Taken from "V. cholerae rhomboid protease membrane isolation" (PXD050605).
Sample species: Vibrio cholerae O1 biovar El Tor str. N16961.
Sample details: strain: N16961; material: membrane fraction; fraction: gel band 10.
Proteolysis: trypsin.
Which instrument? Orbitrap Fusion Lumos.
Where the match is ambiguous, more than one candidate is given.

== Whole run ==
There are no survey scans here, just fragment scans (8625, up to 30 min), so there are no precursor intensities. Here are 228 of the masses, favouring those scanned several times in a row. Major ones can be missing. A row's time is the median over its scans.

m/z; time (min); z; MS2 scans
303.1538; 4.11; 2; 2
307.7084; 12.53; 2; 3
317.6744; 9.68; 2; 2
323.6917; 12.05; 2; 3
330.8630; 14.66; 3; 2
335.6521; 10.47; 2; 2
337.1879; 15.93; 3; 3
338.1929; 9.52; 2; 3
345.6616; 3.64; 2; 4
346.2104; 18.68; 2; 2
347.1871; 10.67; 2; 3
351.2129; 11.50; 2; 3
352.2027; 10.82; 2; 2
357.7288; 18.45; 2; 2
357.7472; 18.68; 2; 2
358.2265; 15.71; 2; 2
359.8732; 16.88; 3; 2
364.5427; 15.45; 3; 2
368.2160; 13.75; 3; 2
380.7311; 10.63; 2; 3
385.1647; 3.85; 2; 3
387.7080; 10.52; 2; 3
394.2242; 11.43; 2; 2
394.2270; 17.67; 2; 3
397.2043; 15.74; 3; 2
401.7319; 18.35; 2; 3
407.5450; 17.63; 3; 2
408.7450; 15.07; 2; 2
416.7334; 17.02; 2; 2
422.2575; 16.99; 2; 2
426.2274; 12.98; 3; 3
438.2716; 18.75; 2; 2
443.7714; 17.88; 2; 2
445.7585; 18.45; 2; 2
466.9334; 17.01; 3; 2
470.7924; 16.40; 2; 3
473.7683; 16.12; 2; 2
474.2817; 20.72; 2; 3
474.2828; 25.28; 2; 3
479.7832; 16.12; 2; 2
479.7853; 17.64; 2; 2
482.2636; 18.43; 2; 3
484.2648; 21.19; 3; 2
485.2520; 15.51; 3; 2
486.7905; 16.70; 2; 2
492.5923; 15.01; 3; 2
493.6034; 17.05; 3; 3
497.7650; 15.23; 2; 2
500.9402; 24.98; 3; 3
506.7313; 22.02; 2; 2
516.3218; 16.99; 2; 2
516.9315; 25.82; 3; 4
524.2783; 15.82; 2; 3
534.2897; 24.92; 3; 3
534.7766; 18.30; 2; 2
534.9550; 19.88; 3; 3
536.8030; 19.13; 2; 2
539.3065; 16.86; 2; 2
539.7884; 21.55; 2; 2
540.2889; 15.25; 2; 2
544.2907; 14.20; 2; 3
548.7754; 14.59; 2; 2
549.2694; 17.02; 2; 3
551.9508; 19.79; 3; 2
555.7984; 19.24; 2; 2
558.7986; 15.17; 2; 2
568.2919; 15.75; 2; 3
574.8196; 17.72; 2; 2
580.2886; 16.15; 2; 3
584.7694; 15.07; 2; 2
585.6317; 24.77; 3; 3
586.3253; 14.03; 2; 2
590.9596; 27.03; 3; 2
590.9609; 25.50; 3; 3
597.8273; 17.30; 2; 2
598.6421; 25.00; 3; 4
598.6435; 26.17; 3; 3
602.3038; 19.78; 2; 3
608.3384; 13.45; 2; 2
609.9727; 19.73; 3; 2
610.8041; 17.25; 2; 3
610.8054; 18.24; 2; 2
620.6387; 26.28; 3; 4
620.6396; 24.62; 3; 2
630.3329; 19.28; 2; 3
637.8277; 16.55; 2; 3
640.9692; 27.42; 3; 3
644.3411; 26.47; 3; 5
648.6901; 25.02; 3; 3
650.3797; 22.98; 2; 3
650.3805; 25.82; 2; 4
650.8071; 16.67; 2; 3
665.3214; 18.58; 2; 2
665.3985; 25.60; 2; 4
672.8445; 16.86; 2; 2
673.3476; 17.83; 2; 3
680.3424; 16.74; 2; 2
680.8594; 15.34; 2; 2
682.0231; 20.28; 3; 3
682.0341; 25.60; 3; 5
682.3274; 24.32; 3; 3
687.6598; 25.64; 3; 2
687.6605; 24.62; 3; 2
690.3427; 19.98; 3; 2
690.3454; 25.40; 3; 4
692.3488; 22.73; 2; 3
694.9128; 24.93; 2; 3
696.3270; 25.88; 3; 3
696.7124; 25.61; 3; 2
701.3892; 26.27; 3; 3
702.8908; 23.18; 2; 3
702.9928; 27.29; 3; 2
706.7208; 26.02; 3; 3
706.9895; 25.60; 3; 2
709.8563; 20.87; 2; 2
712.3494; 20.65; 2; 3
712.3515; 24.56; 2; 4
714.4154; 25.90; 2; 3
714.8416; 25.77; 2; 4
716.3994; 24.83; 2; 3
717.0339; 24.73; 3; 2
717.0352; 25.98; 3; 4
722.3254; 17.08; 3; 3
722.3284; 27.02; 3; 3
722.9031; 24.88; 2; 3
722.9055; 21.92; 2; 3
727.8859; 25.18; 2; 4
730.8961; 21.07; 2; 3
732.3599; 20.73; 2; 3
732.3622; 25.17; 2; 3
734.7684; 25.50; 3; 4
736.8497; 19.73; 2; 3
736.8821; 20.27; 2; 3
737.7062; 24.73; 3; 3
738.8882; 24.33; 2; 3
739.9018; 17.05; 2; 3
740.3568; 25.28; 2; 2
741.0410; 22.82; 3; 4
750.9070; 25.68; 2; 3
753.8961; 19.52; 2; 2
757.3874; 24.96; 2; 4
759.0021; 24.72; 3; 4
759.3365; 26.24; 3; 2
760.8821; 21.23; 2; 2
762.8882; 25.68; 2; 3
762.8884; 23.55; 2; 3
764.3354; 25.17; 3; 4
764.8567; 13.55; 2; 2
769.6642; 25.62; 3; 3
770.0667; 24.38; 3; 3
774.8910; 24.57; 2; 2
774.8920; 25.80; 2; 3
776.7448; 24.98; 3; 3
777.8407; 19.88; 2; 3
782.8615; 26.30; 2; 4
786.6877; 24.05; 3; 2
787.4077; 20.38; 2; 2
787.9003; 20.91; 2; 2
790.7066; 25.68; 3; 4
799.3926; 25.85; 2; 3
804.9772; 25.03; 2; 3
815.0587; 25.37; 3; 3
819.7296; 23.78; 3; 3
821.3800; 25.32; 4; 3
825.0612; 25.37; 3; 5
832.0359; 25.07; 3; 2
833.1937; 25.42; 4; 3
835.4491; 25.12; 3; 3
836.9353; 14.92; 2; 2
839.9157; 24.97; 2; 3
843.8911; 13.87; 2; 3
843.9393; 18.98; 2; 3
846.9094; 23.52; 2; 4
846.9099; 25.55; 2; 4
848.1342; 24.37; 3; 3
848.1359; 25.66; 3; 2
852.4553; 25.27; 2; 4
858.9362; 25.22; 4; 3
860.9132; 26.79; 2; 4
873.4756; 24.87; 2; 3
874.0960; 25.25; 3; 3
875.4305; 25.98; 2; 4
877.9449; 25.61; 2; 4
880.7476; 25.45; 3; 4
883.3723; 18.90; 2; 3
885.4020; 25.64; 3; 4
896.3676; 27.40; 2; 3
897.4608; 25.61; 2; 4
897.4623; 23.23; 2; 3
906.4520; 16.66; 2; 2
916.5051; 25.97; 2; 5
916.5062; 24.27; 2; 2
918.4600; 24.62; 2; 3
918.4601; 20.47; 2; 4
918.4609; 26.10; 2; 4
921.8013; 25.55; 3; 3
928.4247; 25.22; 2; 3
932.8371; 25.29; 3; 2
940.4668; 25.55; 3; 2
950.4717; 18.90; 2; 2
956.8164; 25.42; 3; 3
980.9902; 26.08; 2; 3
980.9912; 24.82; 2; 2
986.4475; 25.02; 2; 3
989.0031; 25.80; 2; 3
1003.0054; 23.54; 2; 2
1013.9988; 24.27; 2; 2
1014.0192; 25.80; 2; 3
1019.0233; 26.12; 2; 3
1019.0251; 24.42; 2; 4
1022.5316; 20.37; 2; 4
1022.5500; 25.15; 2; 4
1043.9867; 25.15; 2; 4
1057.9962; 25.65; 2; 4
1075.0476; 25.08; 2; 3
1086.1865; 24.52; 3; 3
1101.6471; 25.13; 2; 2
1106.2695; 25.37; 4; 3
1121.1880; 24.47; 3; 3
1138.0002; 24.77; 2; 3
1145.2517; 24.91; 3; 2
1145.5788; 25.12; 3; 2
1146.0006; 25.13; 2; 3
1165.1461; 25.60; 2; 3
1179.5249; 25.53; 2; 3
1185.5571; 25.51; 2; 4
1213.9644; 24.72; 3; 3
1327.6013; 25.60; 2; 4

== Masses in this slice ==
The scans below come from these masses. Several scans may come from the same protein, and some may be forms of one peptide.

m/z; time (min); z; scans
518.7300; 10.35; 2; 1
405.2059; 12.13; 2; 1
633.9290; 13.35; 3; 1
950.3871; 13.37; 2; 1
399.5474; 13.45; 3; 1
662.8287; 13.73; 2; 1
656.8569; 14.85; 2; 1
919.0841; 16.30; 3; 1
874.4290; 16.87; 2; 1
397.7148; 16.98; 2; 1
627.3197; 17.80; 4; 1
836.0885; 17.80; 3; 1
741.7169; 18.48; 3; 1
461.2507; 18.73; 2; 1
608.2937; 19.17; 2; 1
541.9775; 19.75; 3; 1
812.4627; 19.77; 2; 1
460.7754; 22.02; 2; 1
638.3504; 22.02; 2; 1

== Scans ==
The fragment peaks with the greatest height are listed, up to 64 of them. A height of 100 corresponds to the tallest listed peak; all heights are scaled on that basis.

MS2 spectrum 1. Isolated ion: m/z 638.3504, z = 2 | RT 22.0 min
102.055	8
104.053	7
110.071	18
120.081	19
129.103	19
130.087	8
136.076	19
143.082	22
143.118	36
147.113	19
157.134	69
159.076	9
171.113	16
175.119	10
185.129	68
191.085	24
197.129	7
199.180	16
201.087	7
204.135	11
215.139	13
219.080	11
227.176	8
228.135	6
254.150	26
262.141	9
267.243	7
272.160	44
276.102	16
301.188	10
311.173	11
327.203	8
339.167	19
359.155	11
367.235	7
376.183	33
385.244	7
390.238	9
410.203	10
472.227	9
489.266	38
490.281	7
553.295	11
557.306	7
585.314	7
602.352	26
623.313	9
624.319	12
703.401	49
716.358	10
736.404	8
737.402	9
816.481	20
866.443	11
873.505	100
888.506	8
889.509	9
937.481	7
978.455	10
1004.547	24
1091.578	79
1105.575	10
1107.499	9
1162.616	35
Identified fragments: [(147.113, "y1 +K"), (262.141, "y2 +D"), (376.183, "y3 +N"), (489.266, "y4 +L"), (602.352, "y5 +L"), (703.401, "y6 +T"), (816.481, "y7 +L"), (873.505, "y8 +G"), (1004.547, "y9 +M"), (1091.578, "y10 +S"), (1162.616, "y11 +A"), (185.129, "b2 +IA"), (272.160, "b3 +S"), (129.103, "y1-H2O"), (130.087, "y1-NH3"), (359.155, "y3-NH3"), (254.150, "b3-H2O"), (157.134, "a2"), (143.118, "internal GL-CO"), (159.076, "internal AS"), (171.113, "internal GL"), (191.085, "internal SM-CO"), (197.129, "internal LT-H2O"), (199.180, "internal LL-CO"), (215.139, "internal LT"), (219.080, "internal SM"), (227.176, "internal LL"), (228.135, "internal LN"), (276.102, "internal SMG"), (385.244, "internal GLTL"), (104.053, "immonium M")]
Call: IASMGLTLLNDK
Conf.: confident, 99%
Could also be: -
Protein: TRAP C4-dicarboxylate transport system permease DctM subunit domain-containing protein (VC_0429, Q9KUT6)

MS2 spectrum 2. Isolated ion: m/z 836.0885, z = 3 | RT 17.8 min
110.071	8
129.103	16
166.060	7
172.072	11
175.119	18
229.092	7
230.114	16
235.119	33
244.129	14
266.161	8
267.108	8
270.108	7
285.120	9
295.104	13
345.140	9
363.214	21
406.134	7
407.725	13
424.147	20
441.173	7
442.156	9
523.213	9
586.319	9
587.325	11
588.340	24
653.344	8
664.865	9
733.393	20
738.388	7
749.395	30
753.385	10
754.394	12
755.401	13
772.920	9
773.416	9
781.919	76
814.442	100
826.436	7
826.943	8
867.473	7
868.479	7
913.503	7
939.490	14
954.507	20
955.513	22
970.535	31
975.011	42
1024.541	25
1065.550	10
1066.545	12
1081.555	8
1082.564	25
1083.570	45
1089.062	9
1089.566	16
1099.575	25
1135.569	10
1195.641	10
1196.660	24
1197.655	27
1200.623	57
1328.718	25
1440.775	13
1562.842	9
Identified fragments: [(175.119, "y1 +R"), (814.442, "y7"), (407.725, "y7^2"), (913.503, "y8 +V"), (970.535, "y9 +G"), (1099.575, "y10 +E"), (1200.623, "y11 +T"), (1328.718, "y12 +K"), (664.865, "y12^2"), (733.393, "y13^2 +H"), (1562.842, "y14 +P"), (781.919, "y14^2"), (939.490, "y17^2 +SLD"), (975.011, "y18^2 +A"), (1024.541, "y19^2 +V"), (1089.062, "y20^2 +E"), (172.072, "b2 +GN"), (229.092, "b3 +G"), (1081.555, "y10-H2O"), (772.920, "y14-H2O^2"), (441.173, "b5-H2O"), (442.156, "b5-NH3"), (235.119, "internal PH"), (266.161, "internal HK"), (363.214, "internal PHK"), (110.071, "immonium H"), (773.416, "y14-H2O^2 M+1"), (1089.566, "y20^2 M+1")]
Call: GNGTEVASLDPHKTEGVPESNVIR
Conf.: confident, 99%
Could also be: -
Protein: Oligopeptide ABC transporter, periplasmic oligopeptide-binding protein (VC_1091, Q9KT14)

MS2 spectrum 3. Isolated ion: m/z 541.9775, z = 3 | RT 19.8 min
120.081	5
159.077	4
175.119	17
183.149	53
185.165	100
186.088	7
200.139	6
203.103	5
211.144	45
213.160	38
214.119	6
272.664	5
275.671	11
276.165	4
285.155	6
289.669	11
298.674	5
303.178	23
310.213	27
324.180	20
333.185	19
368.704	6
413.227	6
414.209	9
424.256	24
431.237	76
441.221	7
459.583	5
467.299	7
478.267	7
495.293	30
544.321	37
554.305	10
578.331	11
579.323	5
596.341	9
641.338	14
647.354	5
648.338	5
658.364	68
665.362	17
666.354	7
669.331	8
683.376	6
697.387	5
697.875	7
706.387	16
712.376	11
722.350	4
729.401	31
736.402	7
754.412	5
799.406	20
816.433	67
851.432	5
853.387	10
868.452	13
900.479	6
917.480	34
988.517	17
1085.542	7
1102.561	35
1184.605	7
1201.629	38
Identified fragments: [(175.119, "y1 +R"), (303.178, "y2 +Q"), (431.237, "y3 +Q"), (544.321, "y4 +I"), (272.664, "y4^2"), (658.364, "y5 +N"), (729.401, "y6 +A"), (816.433, "y7 +S"), (917.480, "y8 +T"), (988.517, "y9 +A"), (1102.561, "y10 +N"), (1201.629, "y11 +V"), (706.387, "y13^2 +PI"), (213.160, "b2 +LV"), (310.213, "b3 +P"), (413.227, "y3-H2O"), (414.209, "y3-NH3"), (641.338, "y5-NH3"), (712.376, "y6-NH3"), (799.406, "y7-NH3"), (1085.542, "y10-NH3"), (1184.605, "y11-NH3"), (697.387, "y13-H2O^2"), (697.875, "y13-NH3^2"), (185.165, "a2"), (159.077, "internal SA"), (183.149, "internal PI-CO"), (186.088, "internal NA"), (211.144, "internal PI"), (214.119, "internal VN"), (285.155, "internal VNA"), (424.256, "internal PIVN"), (495.293, "internal PIVNA"), (596.341, "internal PIVNAT")]
Call: LVPIVNATSANIQQR
Conf.: confident, 99%
Could also be: -
Protein: DUF3466 family protein (VC_1485, Q9KRZ8)

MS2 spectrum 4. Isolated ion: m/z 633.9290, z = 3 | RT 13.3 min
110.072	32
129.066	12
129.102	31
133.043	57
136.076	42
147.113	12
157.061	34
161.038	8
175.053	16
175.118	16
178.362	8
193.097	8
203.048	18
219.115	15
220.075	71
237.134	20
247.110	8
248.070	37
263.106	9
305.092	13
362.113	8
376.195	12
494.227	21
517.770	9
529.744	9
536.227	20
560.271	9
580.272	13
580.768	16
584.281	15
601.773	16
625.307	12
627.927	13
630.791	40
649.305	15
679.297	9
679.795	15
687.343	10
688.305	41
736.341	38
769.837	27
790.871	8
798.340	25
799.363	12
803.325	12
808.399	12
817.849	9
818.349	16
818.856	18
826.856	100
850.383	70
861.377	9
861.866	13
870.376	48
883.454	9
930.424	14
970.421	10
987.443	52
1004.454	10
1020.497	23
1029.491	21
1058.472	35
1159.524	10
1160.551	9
Identified fragments: [(175.118, "y1 +R"), (376.195, "y3 +SN"), (536.227, "y4 +C[Carbamidomethyl]"), (649.305, "y5 +L"), (736.341, "y6 +S"), (850.383, "y7 +N"), (987.443, "y8 +H"), (494.227, "y8^2"), (1058.472, "y9 +A"), (529.744, "y9^2"), (1159.524, "y10 +T"), (580.272, "y10^2"), (630.791, "y11^2 +T"), (688.305, "y12^2 +D"), (769.837, "y13^2 +Y"), (798.340, "y14^2 +G"), (826.856, "y15^2 +G"), (870.376, "y16^2 +S"), (248.070, "b2 +C[Carbamidomethyl]S"), (305.092, "b3 +G"), (362.113, "b4 +G"), (970.421, "y8-NH3"), (679.297, "y12-H2O^2"), (679.795, "y12-NH3^2"), (817.849, "y15-H2O^2"), (818.349, "y15-NH3^2"), (861.377, "y16-H2O^2"), (861.866, "y16-NH3^2"), (133.043, "a1"), (220.075, "a2"), (627.927, "p-H2O^3"), (110.072, "immonium H"), (136.076, "immonium Y"), (580.768, "y10^2 M+1"), (818.856, "y15-NH3^2 M+1")]
Call: C[Carbamidomethyl]SGGYDTTAHNSLC[Carbamidomethyl]SNR
Conf.: confident, 99%
Could also be: -
Protein: DUF3466 family protein (VC_1485, Q9KRZ8)

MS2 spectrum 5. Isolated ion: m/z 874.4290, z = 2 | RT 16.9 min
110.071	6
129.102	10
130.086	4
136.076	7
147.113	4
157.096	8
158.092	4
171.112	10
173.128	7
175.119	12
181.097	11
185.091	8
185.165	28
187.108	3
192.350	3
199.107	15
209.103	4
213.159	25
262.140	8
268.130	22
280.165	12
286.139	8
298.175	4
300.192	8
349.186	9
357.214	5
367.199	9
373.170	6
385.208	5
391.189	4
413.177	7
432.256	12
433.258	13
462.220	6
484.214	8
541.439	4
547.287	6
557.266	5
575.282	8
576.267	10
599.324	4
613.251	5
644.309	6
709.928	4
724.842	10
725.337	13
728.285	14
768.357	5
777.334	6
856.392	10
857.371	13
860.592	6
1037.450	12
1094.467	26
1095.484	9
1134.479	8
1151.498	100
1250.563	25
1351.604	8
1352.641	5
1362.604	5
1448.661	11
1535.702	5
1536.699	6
Identified fragments: [(147.113, "y1 +K"), (262.140, "y2 +D"), (391.189, "y3 +E"), (462.220, "y4 +A"), (576.267, "y5 +N"), (777.334, "y7 +SN"), (1037.450, "y9 +YP"), (1094.467, "y10 +G"), (1151.498, "y11 +G"), (1250.563, "y12 +V"), (1351.604, "y13 +T"), (1448.661, "y14 +P"), (724.842, "y14^2"), (1535.702, "y15 +S"), (768.357, "y15^2"), (213.159, "b2 +LV"), (300.192, "b3 +S"), (129.102, "y1-H2O"), (130.086, "y1-NH3"), (373.170, "y3-H2O"), (856.392, "y8-H2O"), (857.371, "y8-NH3"), (1134.479, "y11-NH3"), (185.165, "a2"), (157.096, "internal VG"), (171.112, "internal PT-CO"), (181.097, "internal PT-H2O"), (185.091, "internal SP"), (187.108, "internal VS"), (199.107, "internal PT"), (268.130, "internal SPT-H2O"), (280.165, "internal PTV-H2O"), (286.139, "internal SPT"), (298.175, "internal PTV"), (385.208, "internal VSPT"), (413.177, "internal PSNN"), (484.214, "internal PSNNA"), (575.282, "internal PTVGGY"), (136.076, "immonium Y"), (725.337, "y14^2 M+1"), (1536.699, "y15 M+1")]
Call: LVSPTVGGYPSNNAEDK
Conf.: confident, 99%
Could also be: -
Protein: Oligopeptide ABC transporter, periplasmic oligopeptide-binding protein (VC_1091, Q9KT14)

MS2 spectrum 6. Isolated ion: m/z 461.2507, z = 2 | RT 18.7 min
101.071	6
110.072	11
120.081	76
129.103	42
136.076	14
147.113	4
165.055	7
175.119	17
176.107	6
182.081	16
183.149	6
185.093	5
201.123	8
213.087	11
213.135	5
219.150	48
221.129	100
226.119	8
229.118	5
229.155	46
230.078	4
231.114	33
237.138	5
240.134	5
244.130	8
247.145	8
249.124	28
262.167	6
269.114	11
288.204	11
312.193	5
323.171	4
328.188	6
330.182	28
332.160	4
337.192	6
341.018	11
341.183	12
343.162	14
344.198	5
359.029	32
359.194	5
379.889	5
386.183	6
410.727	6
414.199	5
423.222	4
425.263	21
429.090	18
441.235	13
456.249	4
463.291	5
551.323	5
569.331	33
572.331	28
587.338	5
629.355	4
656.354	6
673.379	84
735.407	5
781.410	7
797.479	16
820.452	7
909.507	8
Identified fragments: [(175.119, "y1 +R"), (288.204, "y2 +I"), (425.263, "y3 +H"), (572.331, "y4 +F"), (673.379, "y5 +T"), (337.192, "y5^2"), (820.452, "y6 +F"), (410.727, "y6^2"), (249.124, "b2 +TF"), (656.354, "y5-NH3"), (328.188, "y5-H2O^2"), (231.114, "b2-H2O"), (332.160, "b3-H2O"), (221.129, "a2"), (386.183, "internal TFH"), (110.072, "immonium H"), (120.081, "immonium F")]
Call: TFTFHIR
Conf.: confident, 99%
Could also be: -
Protein: Oligopeptide ABC transporter, periplasmic oligopeptide-binding protein (VC_1091, Q9KT14)

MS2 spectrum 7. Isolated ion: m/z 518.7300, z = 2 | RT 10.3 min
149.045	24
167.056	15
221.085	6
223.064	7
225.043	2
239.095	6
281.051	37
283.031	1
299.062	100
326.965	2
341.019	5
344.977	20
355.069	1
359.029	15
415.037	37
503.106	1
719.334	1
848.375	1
Identified fragments: [(719.334, "y6"), (848.375, "y7 +E")]
Call: STEEQASER
Conf.: likely, 70%
Could also be: -
Protein: DUF3466 family protein (VC_1485, Q9KRZ8), if the peptide is right

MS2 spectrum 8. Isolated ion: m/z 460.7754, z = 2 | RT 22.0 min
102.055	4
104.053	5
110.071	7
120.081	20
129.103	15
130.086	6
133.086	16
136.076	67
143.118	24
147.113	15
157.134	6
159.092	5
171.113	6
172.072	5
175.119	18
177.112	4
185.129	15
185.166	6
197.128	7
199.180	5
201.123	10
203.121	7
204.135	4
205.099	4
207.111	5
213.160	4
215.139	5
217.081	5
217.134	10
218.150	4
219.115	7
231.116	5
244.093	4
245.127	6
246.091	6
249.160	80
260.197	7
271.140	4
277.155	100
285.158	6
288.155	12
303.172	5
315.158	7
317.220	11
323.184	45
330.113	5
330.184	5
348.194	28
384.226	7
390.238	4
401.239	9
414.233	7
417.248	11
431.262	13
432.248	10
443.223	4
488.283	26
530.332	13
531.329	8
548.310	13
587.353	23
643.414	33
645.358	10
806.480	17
Identified fragments: no ion series assigned
Call: unidentified

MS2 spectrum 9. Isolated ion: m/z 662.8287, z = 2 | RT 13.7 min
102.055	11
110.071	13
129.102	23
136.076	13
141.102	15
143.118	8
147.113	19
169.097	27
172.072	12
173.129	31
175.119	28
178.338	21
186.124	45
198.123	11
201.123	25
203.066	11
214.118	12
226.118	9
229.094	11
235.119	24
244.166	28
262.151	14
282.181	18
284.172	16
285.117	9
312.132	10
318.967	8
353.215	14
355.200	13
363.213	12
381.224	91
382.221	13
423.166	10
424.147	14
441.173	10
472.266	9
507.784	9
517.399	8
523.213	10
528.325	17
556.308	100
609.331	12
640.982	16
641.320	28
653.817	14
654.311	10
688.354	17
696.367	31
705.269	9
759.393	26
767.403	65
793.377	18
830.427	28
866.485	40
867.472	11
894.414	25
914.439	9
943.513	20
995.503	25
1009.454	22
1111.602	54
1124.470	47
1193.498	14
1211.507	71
Compared with scan 2, this peptide measures about 1181.60 Da lighter. Recurring here: that scan's b2 and b3. Shifted by that mass: that scan's y12 to 147.113 (y1 here).
Identified fragments: [(147.113, "y1 +K"), (284.172, "y2 +H"), (381.224, "y3 +P"), (609.331, "y5 +LD"), (696.367, "y6 +S"), (767.403, "y7 +A"), (995.503, "y9 +EV"), (172.072, "b2 +GN"), (229.094, "b3 +G"), (129.102, "y1-H2O"), (363.213, "y3-H2O"), (312.132, "b4-H2O"), (441.173, "b5-H2O"), (653.817, "p-H2O^2"), (654.311, "p-NH3^2"), (102.055, "immonium E"), (110.071, "immonium H")]
Call: GNGTEVASLDPHK
Conf.: confident, 99%
Could also be: -
Protein: Oligopeptide ABC transporter, periplasmic oligopeptide-binding protein (VC_1091, Q9KT14)

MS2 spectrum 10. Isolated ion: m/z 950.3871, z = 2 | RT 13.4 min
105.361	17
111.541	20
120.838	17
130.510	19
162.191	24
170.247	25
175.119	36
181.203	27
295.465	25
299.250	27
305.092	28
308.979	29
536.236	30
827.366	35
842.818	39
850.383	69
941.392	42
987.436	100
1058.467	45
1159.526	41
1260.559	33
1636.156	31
Same neutral mass as scan 4, in a different charge state and at about the same time. Recurring here: that scan's b3, y1, y7, y8, y9 and y10.
Identified fragments: [(175.119, "y1 +R"), (850.383, "y7"), (987.436, "y8 +H"), (1058.467, "y9 +A"), (1159.526, "y10 +T"), (1260.559, "y11 +T"), (305.092, "b3 +C[Carbamidomethyl]SG"), (941.392, "p-H2O^2")]
Call: C[Carbamidomethyl]SGGYDTTAHNSLC[Carbamidomethyl]SNR
Conf.: probable, 90%
Could also be: -
Protein: DUF3466 family protein (VC_1485, Q9KRZ8)

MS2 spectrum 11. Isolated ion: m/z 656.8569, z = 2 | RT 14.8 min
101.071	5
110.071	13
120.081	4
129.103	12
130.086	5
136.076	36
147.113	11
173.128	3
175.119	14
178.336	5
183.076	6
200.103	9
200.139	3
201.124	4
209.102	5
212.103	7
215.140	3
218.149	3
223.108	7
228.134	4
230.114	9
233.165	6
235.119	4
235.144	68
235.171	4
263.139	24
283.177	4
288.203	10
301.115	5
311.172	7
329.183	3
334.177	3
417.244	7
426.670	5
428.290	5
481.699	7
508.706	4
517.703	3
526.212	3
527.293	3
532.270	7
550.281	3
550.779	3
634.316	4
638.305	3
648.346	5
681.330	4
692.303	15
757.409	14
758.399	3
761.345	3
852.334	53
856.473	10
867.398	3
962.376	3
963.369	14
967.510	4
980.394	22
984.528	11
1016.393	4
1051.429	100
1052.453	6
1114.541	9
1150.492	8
Identified fragments: [(147.113, "y1 +K"), (218.149, "y2 +A"), (527.293, "y5 +THA"), (757.409, "y7 +VM"), (856.473, "y8 +V"), (984.528, "y9 +Q"), (230.114, "b3 +GAT"), (329.183, "b4 +V"), (129.103, "y1-H2O"), (130.086, "y1-NH3"), (200.139, "y2-H2O"), (201.124, "y2-NH3"), (967.510, "y9-NH3"), (212.103, "b3-H2O"), (311.172, "b4-H2O"), (101.071, "a2"), (648.346, "p-NH3^2"), (110.071, "immonium H")]
Call: GATVQVVMTHAAK
Conf.: confident, 99%
Could also be: -
Protein: Coenzyme A biosynthesis bifunctional protein CoaBC (coaBC, Q9KVD1)
Probable co-eluting peptide: YVAQC[Carbamidomethyl]C[Carbamidomethyl]DELR [z=2] - y1 175.119, b2 263.139, y2 288.203, b3 334.177, y3 417.244, y4 532.270, y5 692.303, y6 852.334, y7 980.394, y8 1051.429, y9 1150.492

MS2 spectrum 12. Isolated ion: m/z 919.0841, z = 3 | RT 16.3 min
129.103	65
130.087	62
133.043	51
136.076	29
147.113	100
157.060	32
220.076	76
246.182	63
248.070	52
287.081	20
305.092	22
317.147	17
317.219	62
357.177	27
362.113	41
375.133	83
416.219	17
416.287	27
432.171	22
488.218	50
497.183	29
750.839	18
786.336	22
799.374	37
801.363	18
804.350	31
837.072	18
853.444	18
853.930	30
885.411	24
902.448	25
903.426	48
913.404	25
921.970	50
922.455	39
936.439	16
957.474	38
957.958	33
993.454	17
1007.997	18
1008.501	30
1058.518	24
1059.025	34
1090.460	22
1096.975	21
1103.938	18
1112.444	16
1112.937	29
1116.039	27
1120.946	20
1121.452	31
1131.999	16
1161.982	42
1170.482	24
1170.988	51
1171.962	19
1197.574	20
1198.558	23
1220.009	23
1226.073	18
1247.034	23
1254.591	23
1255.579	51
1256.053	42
Compared with scan 4, the neutral mass is about 855.47 Da heavier. Recurring here: scan 4's b2, b3 and b4. Shifted by that mass, divided by the ion's charge: scan 4's y8^2 to 921.970 (y16^2 here), y9^2 to 957.474 (y17^2 here), y10^2 to 1007.997 (y18^2 here), y11^2 to 1058.518 (y19^2 here), y12^2 to 1116.039 (y20^2 here).
Identified fragments: [(147.113, "y1 +K"), (246.182, "y2 +V"), (317.219, "y3 +A"), (416.287, "y4 +V"), (853.444, "y15^2"), (921.970, "y16^2 +H"), (957.474, "y17^2 +A"), (1007.997, "y18^2 +T"), (1058.518, "y19^2 +T"), (1116.039, "y20^2 +D"), (1197.574, "y21^2 +Y"), (1226.073, "y22^2 +G"), (1254.591, "y23^2 +G"), (248.070, "b2 +C[Carbamidomethyl]S"), (305.092, "b3 +G"), (362.113, "b4 +G"), (1120.946, "b20^2"), (1170.482, "b21^2 +V"), (1220.009, "b22^2 +V"), (129.103, "y1-H2O"), (130.087, "y1-NH3"), (287.081, "b3-H2O"), (1112.444, "b20-NH3^2"), (1161.982, "b21-NH3^2"), (1247.034, "b23-NH3^2"), (133.043, "a1"), (220.076, "a2"), (913.404, "p-NH3^3"), (136.076, "immonium Y"), (1008.501, "y18^2 M+1"), (1059.025, "y19^2 M+1"), (1112.937, "b20-NH3^2 M+1"), (1121.452, "b20^2 M+1"), (1170.988, "b21^2 M+1")]
Call: C[Carbamidomethyl]SGGYDTTAHNSLC[Carbamidomethyl]SNREETVVAVK
Conf.: confident, 99%
Could also be: -
Protein: DUF3466 family protein (VC_1485, Q9KRZ8)

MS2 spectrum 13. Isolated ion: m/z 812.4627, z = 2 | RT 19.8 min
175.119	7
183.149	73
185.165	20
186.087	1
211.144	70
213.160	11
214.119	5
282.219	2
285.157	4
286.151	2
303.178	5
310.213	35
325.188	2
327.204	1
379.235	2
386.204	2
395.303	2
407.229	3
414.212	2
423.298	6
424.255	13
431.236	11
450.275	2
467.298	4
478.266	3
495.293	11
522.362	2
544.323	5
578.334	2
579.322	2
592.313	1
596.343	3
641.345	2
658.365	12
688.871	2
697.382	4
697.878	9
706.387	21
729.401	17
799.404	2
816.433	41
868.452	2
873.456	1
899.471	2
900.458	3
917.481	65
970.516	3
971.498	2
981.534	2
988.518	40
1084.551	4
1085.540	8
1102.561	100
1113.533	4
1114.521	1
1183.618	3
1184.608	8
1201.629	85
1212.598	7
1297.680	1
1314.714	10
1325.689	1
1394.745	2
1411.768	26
Same neutral mass as scan 3, at another charge and at about the same time. The peaks in common include scan 3's y5, y6, y7, y8, y9, y10, y11 and y13^2.
Identified fragments: [(175.119, "y1 +R"), (303.178, "y2 +Q"), (431.236, "y3 +Q"), (544.323, "y4 +I"), (658.365, "y5 +N"), (729.401, "y6 +A"), (816.433, "y7 +S"), (917.481, "y8 +T"), (988.518, "y9 +A"), (1102.561, "y10 +N"), (1201.629, "y11 +V"), (1314.714, "y12 +I"), (1411.768, "y13 +P"), (706.387, "y13^2"), (213.160, "b2 +LV"), (310.213, "b3 +P"), (423.298, "b4 +I"), (522.362, "b5 +V"), (286.151, "y2-NH3"), (414.212, "y3-NH3"), (799.404, "y7-NH3"), (899.471, "y8-H2O"), (900.458, "y8-NH3"), (970.516, "y9-H2O"), (971.498, "y9-NH3"), (1084.551, "y10-H2O"), (1085.540, "y10-NH3"), (1183.618, "y11-H2O"), (1184.608, "y11-NH3"), (592.313, "y11-H2O^2"), (1297.680, "y12-NH3"), (1394.745, "y13-NH3"), (697.382, "y13-H2O^2"), (697.878, "y13-NH3^2"), (185.165, "a2"), (282.219, "a3"), (395.303, "a4"), (183.149, "internal PI-CO"), (186.087, "internal NA"), (211.144, "internal PI"), (214.119, "internal VN"), (285.157, "internal VNA"), (327.204, "internal IVN"), (386.204, "internal VNAT"), (424.255, "internal PIVN"), (495.293, "internal PIVNA"), (596.343, "internal PIVNAT")]
Call: LVPIVNATSANIQQR
Conf.: confident, 99%
Could also be: -
Protein: DUF3466 family protein (VC_1485, Q9KRZ8)

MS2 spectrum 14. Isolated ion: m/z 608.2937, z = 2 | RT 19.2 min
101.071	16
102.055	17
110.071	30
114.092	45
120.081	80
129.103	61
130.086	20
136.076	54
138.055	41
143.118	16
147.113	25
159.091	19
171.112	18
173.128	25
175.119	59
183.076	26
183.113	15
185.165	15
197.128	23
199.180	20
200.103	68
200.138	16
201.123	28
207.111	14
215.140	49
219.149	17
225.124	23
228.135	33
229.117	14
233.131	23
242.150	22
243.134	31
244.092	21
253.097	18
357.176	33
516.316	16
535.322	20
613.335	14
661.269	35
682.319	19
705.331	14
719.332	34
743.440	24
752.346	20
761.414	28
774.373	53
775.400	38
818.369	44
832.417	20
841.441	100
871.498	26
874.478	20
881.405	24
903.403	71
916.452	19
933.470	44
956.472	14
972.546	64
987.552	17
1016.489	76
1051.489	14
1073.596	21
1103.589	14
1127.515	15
Identified fragments: [(175.119, "y1 +R"), (903.403, "y6"), (1016.489, "y7 +I"), (200.103, "b2 +AQ"), (1127.515, "y8-NH3"), (183.076, "b2-NH3"), (101.071, "immonium Q"), (102.055, "immonium E"), (136.076, "immonium Y")]
Call: AQIEIYYC[Carbamidomethyl]R
Conf.: confident, 99%
Could also be: -
Protein: Selenoprotein W-related protein (VC_0982, Q9KTC1)

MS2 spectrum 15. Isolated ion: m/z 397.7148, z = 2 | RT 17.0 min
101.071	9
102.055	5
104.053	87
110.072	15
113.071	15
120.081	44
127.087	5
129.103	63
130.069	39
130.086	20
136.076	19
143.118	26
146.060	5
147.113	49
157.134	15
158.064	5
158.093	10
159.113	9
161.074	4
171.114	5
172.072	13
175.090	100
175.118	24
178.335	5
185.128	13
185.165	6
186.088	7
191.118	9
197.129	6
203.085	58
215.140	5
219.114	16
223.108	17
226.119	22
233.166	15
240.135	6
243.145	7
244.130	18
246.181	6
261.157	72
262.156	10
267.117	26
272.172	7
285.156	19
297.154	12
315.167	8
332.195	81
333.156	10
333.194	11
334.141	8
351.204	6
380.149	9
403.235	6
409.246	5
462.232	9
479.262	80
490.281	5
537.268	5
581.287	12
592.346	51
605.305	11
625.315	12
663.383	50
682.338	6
Identified fragments: [(147.113, "y1 +K"), (261.157, "y2 +N"), (332.195, "y3 +A"), (479.262, "y4 +F"), (240.135, "y4^2"), (592.346, "y5 +I"), (663.383, "y6 +A"), (203.085, "b2 +MA"), (129.103, "y1-H2O"), (130.086, "y1-NH3"), (243.145, "y2-H2O"), (244.130, "y2-NH3"), (315.167, "y3-NH3"), (462.232, "y4-NH3"), (175.090, "a2"), (157.134, "internal AI-CO"), (158.093, "internal AN-CO"), (185.128, "internal AI"), (186.088, "internal AN"), (191.118, "internal FA-CO"), (219.114, "internal FA"), (333.156, "internal FAN"), (403.235, "internal AIFA"), (104.053, "immonium M"), (120.081, "immonium F")]
Call: MAIFANK
Conf.: confident, 99%
Could also be: -
Protein: DUF3466 family protein (VC_1485, Q9KRZ8)

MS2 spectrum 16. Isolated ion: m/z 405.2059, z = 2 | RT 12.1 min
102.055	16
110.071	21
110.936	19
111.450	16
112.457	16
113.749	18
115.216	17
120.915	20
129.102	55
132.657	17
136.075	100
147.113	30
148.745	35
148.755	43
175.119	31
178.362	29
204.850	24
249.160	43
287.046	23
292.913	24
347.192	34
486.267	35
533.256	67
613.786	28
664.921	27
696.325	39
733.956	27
Identified fragments: [(147.113, "y1 +K"), (347.192, "y3 +AE"), (533.256, "y5 +AD"), (696.325, "y6 +Y"), (129.102, "y1-H2O"), (249.160, "a2"), (102.055, "immonium E"), (136.075, "immonium Y")]
Call: LYADAEK
Conf.: likely, 80%
Could also be: -
Protein: Oligopeptide ABC transporter, periplasmic oligopeptide-binding protein (VC_1091, Q9KT14), if the peptide is right

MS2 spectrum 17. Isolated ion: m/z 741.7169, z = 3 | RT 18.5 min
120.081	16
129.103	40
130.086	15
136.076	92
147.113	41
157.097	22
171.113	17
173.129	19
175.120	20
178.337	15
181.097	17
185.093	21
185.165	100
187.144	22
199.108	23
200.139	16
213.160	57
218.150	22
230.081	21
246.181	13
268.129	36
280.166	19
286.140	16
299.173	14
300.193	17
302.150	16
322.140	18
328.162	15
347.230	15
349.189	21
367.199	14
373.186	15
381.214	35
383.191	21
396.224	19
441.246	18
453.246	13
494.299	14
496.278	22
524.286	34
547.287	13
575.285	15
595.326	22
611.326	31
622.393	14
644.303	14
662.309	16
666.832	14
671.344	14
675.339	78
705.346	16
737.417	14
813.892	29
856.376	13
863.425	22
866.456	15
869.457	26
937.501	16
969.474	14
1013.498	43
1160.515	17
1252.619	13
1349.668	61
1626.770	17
Against scan 5, the neutral mass is about 475.29 Da heavier. Recurring here: scan 5's b2, b3 and y1. Shifted by that mass: that scan's y2 to 737.417 (y6 here), y3 to 866.456 (y7 here), y4 to 937.501 (y8 here), y7 to 1252.619 (y11 here), y11 to 1626.770 (y15 here).
Identified fragments: [(147.113, "y1 +K"), (218.150, "y2 +A"), (381.214, "y3 +Y"), (494.299, "y4 +I"), (622.393, "y5 +K"), (737.417, "y6 +D"), (866.456, "y7 +E"), (937.501, "y8 +A"), (1252.619, "y11 +SNN"), (1349.668, "y12 +P"), (675.339, "y12^2"), (1626.770, "y15 +GGY"), (813.892, "y15^2"), (863.425, "y16^2 +V"), (213.160, "b2 +LV"), (300.193, "b3 +S"), (129.103, "y1-H2O"), (130.086, "y1-NH3"), (200.139, "y2-H2O"), (666.832, "y12-NH3^2"), (185.165, "a2"), (157.097, "internal VG"), (171.113, "internal PT-CO"), (181.097, "internal PT-H2O"), (185.093, "internal SP"), (199.108, "internal PT"), (268.129, "internal SPT-H2O"), (286.140, "internal SPT"), (575.285, "internal PTVGGY"), (136.076, "immonium Y")]
Call: LVSPTVGGYPSNNAEDKIYAK
Conf.: confident, 99%
Could also be: -
Protein: Oligopeptide ABC transporter, periplasmic oligopeptide-binding protein (VC_1091, Q9KT14)

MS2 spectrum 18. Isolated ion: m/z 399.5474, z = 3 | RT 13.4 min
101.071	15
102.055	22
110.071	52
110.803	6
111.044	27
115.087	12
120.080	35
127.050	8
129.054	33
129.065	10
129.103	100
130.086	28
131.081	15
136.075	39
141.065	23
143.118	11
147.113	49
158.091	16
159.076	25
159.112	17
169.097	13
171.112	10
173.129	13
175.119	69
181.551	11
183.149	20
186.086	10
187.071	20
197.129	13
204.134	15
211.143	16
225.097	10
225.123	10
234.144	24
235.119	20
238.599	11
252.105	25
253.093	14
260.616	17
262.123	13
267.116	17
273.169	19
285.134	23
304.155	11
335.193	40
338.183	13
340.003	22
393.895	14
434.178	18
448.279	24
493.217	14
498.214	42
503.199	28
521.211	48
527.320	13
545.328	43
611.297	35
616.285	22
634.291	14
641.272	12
Identified fragments: [(147.113, "y1 +K"), (234.144, "y2 +S"), (335.193, "y3 +T"), (448.279, "y4 +L"), (545.328, "y5 +P"), (273.169, "y5^2"), (187.071, "b2 +EG"), (129.103, "y1-H2O"), (130.086, "y1-NH3"), (527.320, "y5-H2O"), (434.178, "b4-H2O"), (521.211, "b5-H2O"), (634.291, "b6-H2O"), (102.055, "a1"), (159.076, "a2"), (338.183, "internal HSL"), (101.071, "immonium Q"), (110.071, "immonium H")]
Call: EGQHSLPLTSK
Conf.: confident, 99%
Could also be: -
Protein: Coenzyme A biosynthesis bifunctional protein CoaBC (coaBC, Q9KVD1)

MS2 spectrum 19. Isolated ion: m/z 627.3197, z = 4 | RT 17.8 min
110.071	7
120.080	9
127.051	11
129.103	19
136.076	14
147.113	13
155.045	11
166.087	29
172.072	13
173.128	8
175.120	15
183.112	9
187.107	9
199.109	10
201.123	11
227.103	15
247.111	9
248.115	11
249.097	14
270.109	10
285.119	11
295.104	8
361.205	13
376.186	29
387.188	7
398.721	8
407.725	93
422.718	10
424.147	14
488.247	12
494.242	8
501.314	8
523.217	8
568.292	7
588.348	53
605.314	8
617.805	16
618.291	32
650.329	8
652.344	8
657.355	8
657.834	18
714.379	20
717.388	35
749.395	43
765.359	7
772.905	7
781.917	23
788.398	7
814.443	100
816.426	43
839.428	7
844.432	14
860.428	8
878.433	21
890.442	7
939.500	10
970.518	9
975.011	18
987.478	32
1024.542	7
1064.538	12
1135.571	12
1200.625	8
The same neutral mass as scan 2, at another charge and at about the same time. Recurring here: that scan's y1, y7, y7^2, y11, y14^2, y17^2, y18^2 and y19^2.
Identified fragments: [(175.120, "y1 +R"), (501.314, "y4 +NVI"), (588.348, "y5 +S"), (717.388, "y6 +E"), (814.443, "y7 +P"), (407.725, "y7^2"), (1200.625, "y11"), (781.917, "y14^2 +PHK"), (839.428, "y15^2 +D"), (939.500, "y17^2 +SL"), (975.011, "y18^2 +A"), (1024.542, "y19^2 +V"), (172.072, "b2 +GN"), (398.721, "y7-H2O^2"), (772.905, "y14-H2O^2"), (155.045, "b2-NH3"), (173.128, "internal SL-CO"), (183.112, "internal SL-H2O"), (199.109, "internal PE-CO"), (201.123, "internal SL"), (227.103, "internal PE"), (387.188, "internal GTEV"), (650.329, "internal PHKTEG"), (110.071, "immonium H")]
Call: GNGTEVASLDPHKTEGVPESNVIR
Conf.: confident, 99%
Could also be: -
Protein: Oligopeptide ABC transporter, periplasmic oligopeptide-binding protein (VC_1091, Q9KT14)

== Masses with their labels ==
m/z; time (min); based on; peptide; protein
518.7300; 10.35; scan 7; STEEQASER (uncertain); DUF3466 family protein (Q9KRZ8), if the peptide is right
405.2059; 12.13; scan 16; LYADAEK (uncertain); Oligopeptide ABC transporter, periplasmic oligopeptide-binding protein (Q9KT14), if the peptide is right
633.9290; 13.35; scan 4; C[Carbamidomethyl]SGGYDTTAHNSLC[Carbamidomethyl]SNR; DUF3466 family protein (Q9KRZ8)
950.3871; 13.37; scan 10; C[Carbamidomethyl]SGGYDTTAHNSLC[Carbamidomethyl]SNR; DUF3466 family protein (Q9KRZ8)
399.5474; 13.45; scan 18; EGQHSLPLTSK; coaBC
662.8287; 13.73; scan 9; GNGTEVASLDPHK; Oligopeptide ABC transporter, periplasmic oligopeptide-binding protein (Q9KT14)
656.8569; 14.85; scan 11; GATVQVVMTHAAK; coaBC
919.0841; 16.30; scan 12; C[Carbamidomethyl]SGGYDTTAHNSLC[Carbamidomethyl]SNREETVVAVK; DUF3466 family protein (Q9KRZ8)
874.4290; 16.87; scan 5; LVSPTVGGYPSNNAEDK; Oligopeptide ABC transporter, periplasmic oligopeptide-binding protein (Q9KT14)
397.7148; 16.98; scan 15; MAIFANK; DUF3466 family protein (Q9KRZ8)
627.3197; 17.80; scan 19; GNGTEVASLDPHKTEGVPESNVIR; Oligopeptide ABC transporter, periplasmic oligopeptide-binding protein (Q9KT14)
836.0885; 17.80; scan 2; GNGTEVASLDPHKTEGVPESNVIR; Oligopeptide ABC transporter, periplasmic oligopeptide-binding protein (Q9KT14)
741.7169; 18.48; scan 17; LVSPTVGGYPSNNAEDKIYAK; Oligopeptide ABC transporter, periplasmic oligopeptide-binding protein (Q9KT14)
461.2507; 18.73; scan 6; TFTFHIR; Oligopeptide ABC transporter, periplasmic oligopeptide-binding protein (Q9KT14)
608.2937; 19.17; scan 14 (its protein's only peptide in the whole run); AQIEIYYC[Carbamidomethyl]R; Selenoprotein W-related protein (Q9KTC1) (rests on one peptide)
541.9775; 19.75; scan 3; LVPIVNATSANIQQR; DUF3466 family protein (Q9KRZ8)
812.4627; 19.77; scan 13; LVPIVNATSANIQQR; DUF3466 family protein (Q9KRZ8)
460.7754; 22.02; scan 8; unknown; -
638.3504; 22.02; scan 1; IASMGLTLLNDK; TRAP C4-dicarboxylate transport system permease DctM subunit domain-containing protein (Q9KUT6)

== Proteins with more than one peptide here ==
- Scans 2, 5, 6, 9, 17 and 19: 5 peptides of Oligopeptide ABC transporter, periplasmic oligopeptide-binding protein (VC_1091, Q9KT14). These scans cover residues 45-68, 98-104 and 516-536 of its 543 residues. Scan 16 may belong here too.
- Scans 3, 4, 10, 12, 13 and 15: 4 peptides of DUF3466 family protein (VC_1485, Q9KRZ8). These scans cover residues 448-454 and 495-534 of its 564 residues. Scan 7 may belong here too.
- Scans 11 and 18: 2 peptides of Coenzyme A biosynthesis bifunctional protein CoaBC (coaBC, Q9KVD1). These scans cover residues 33-45 and 374-384 of its 399 residues.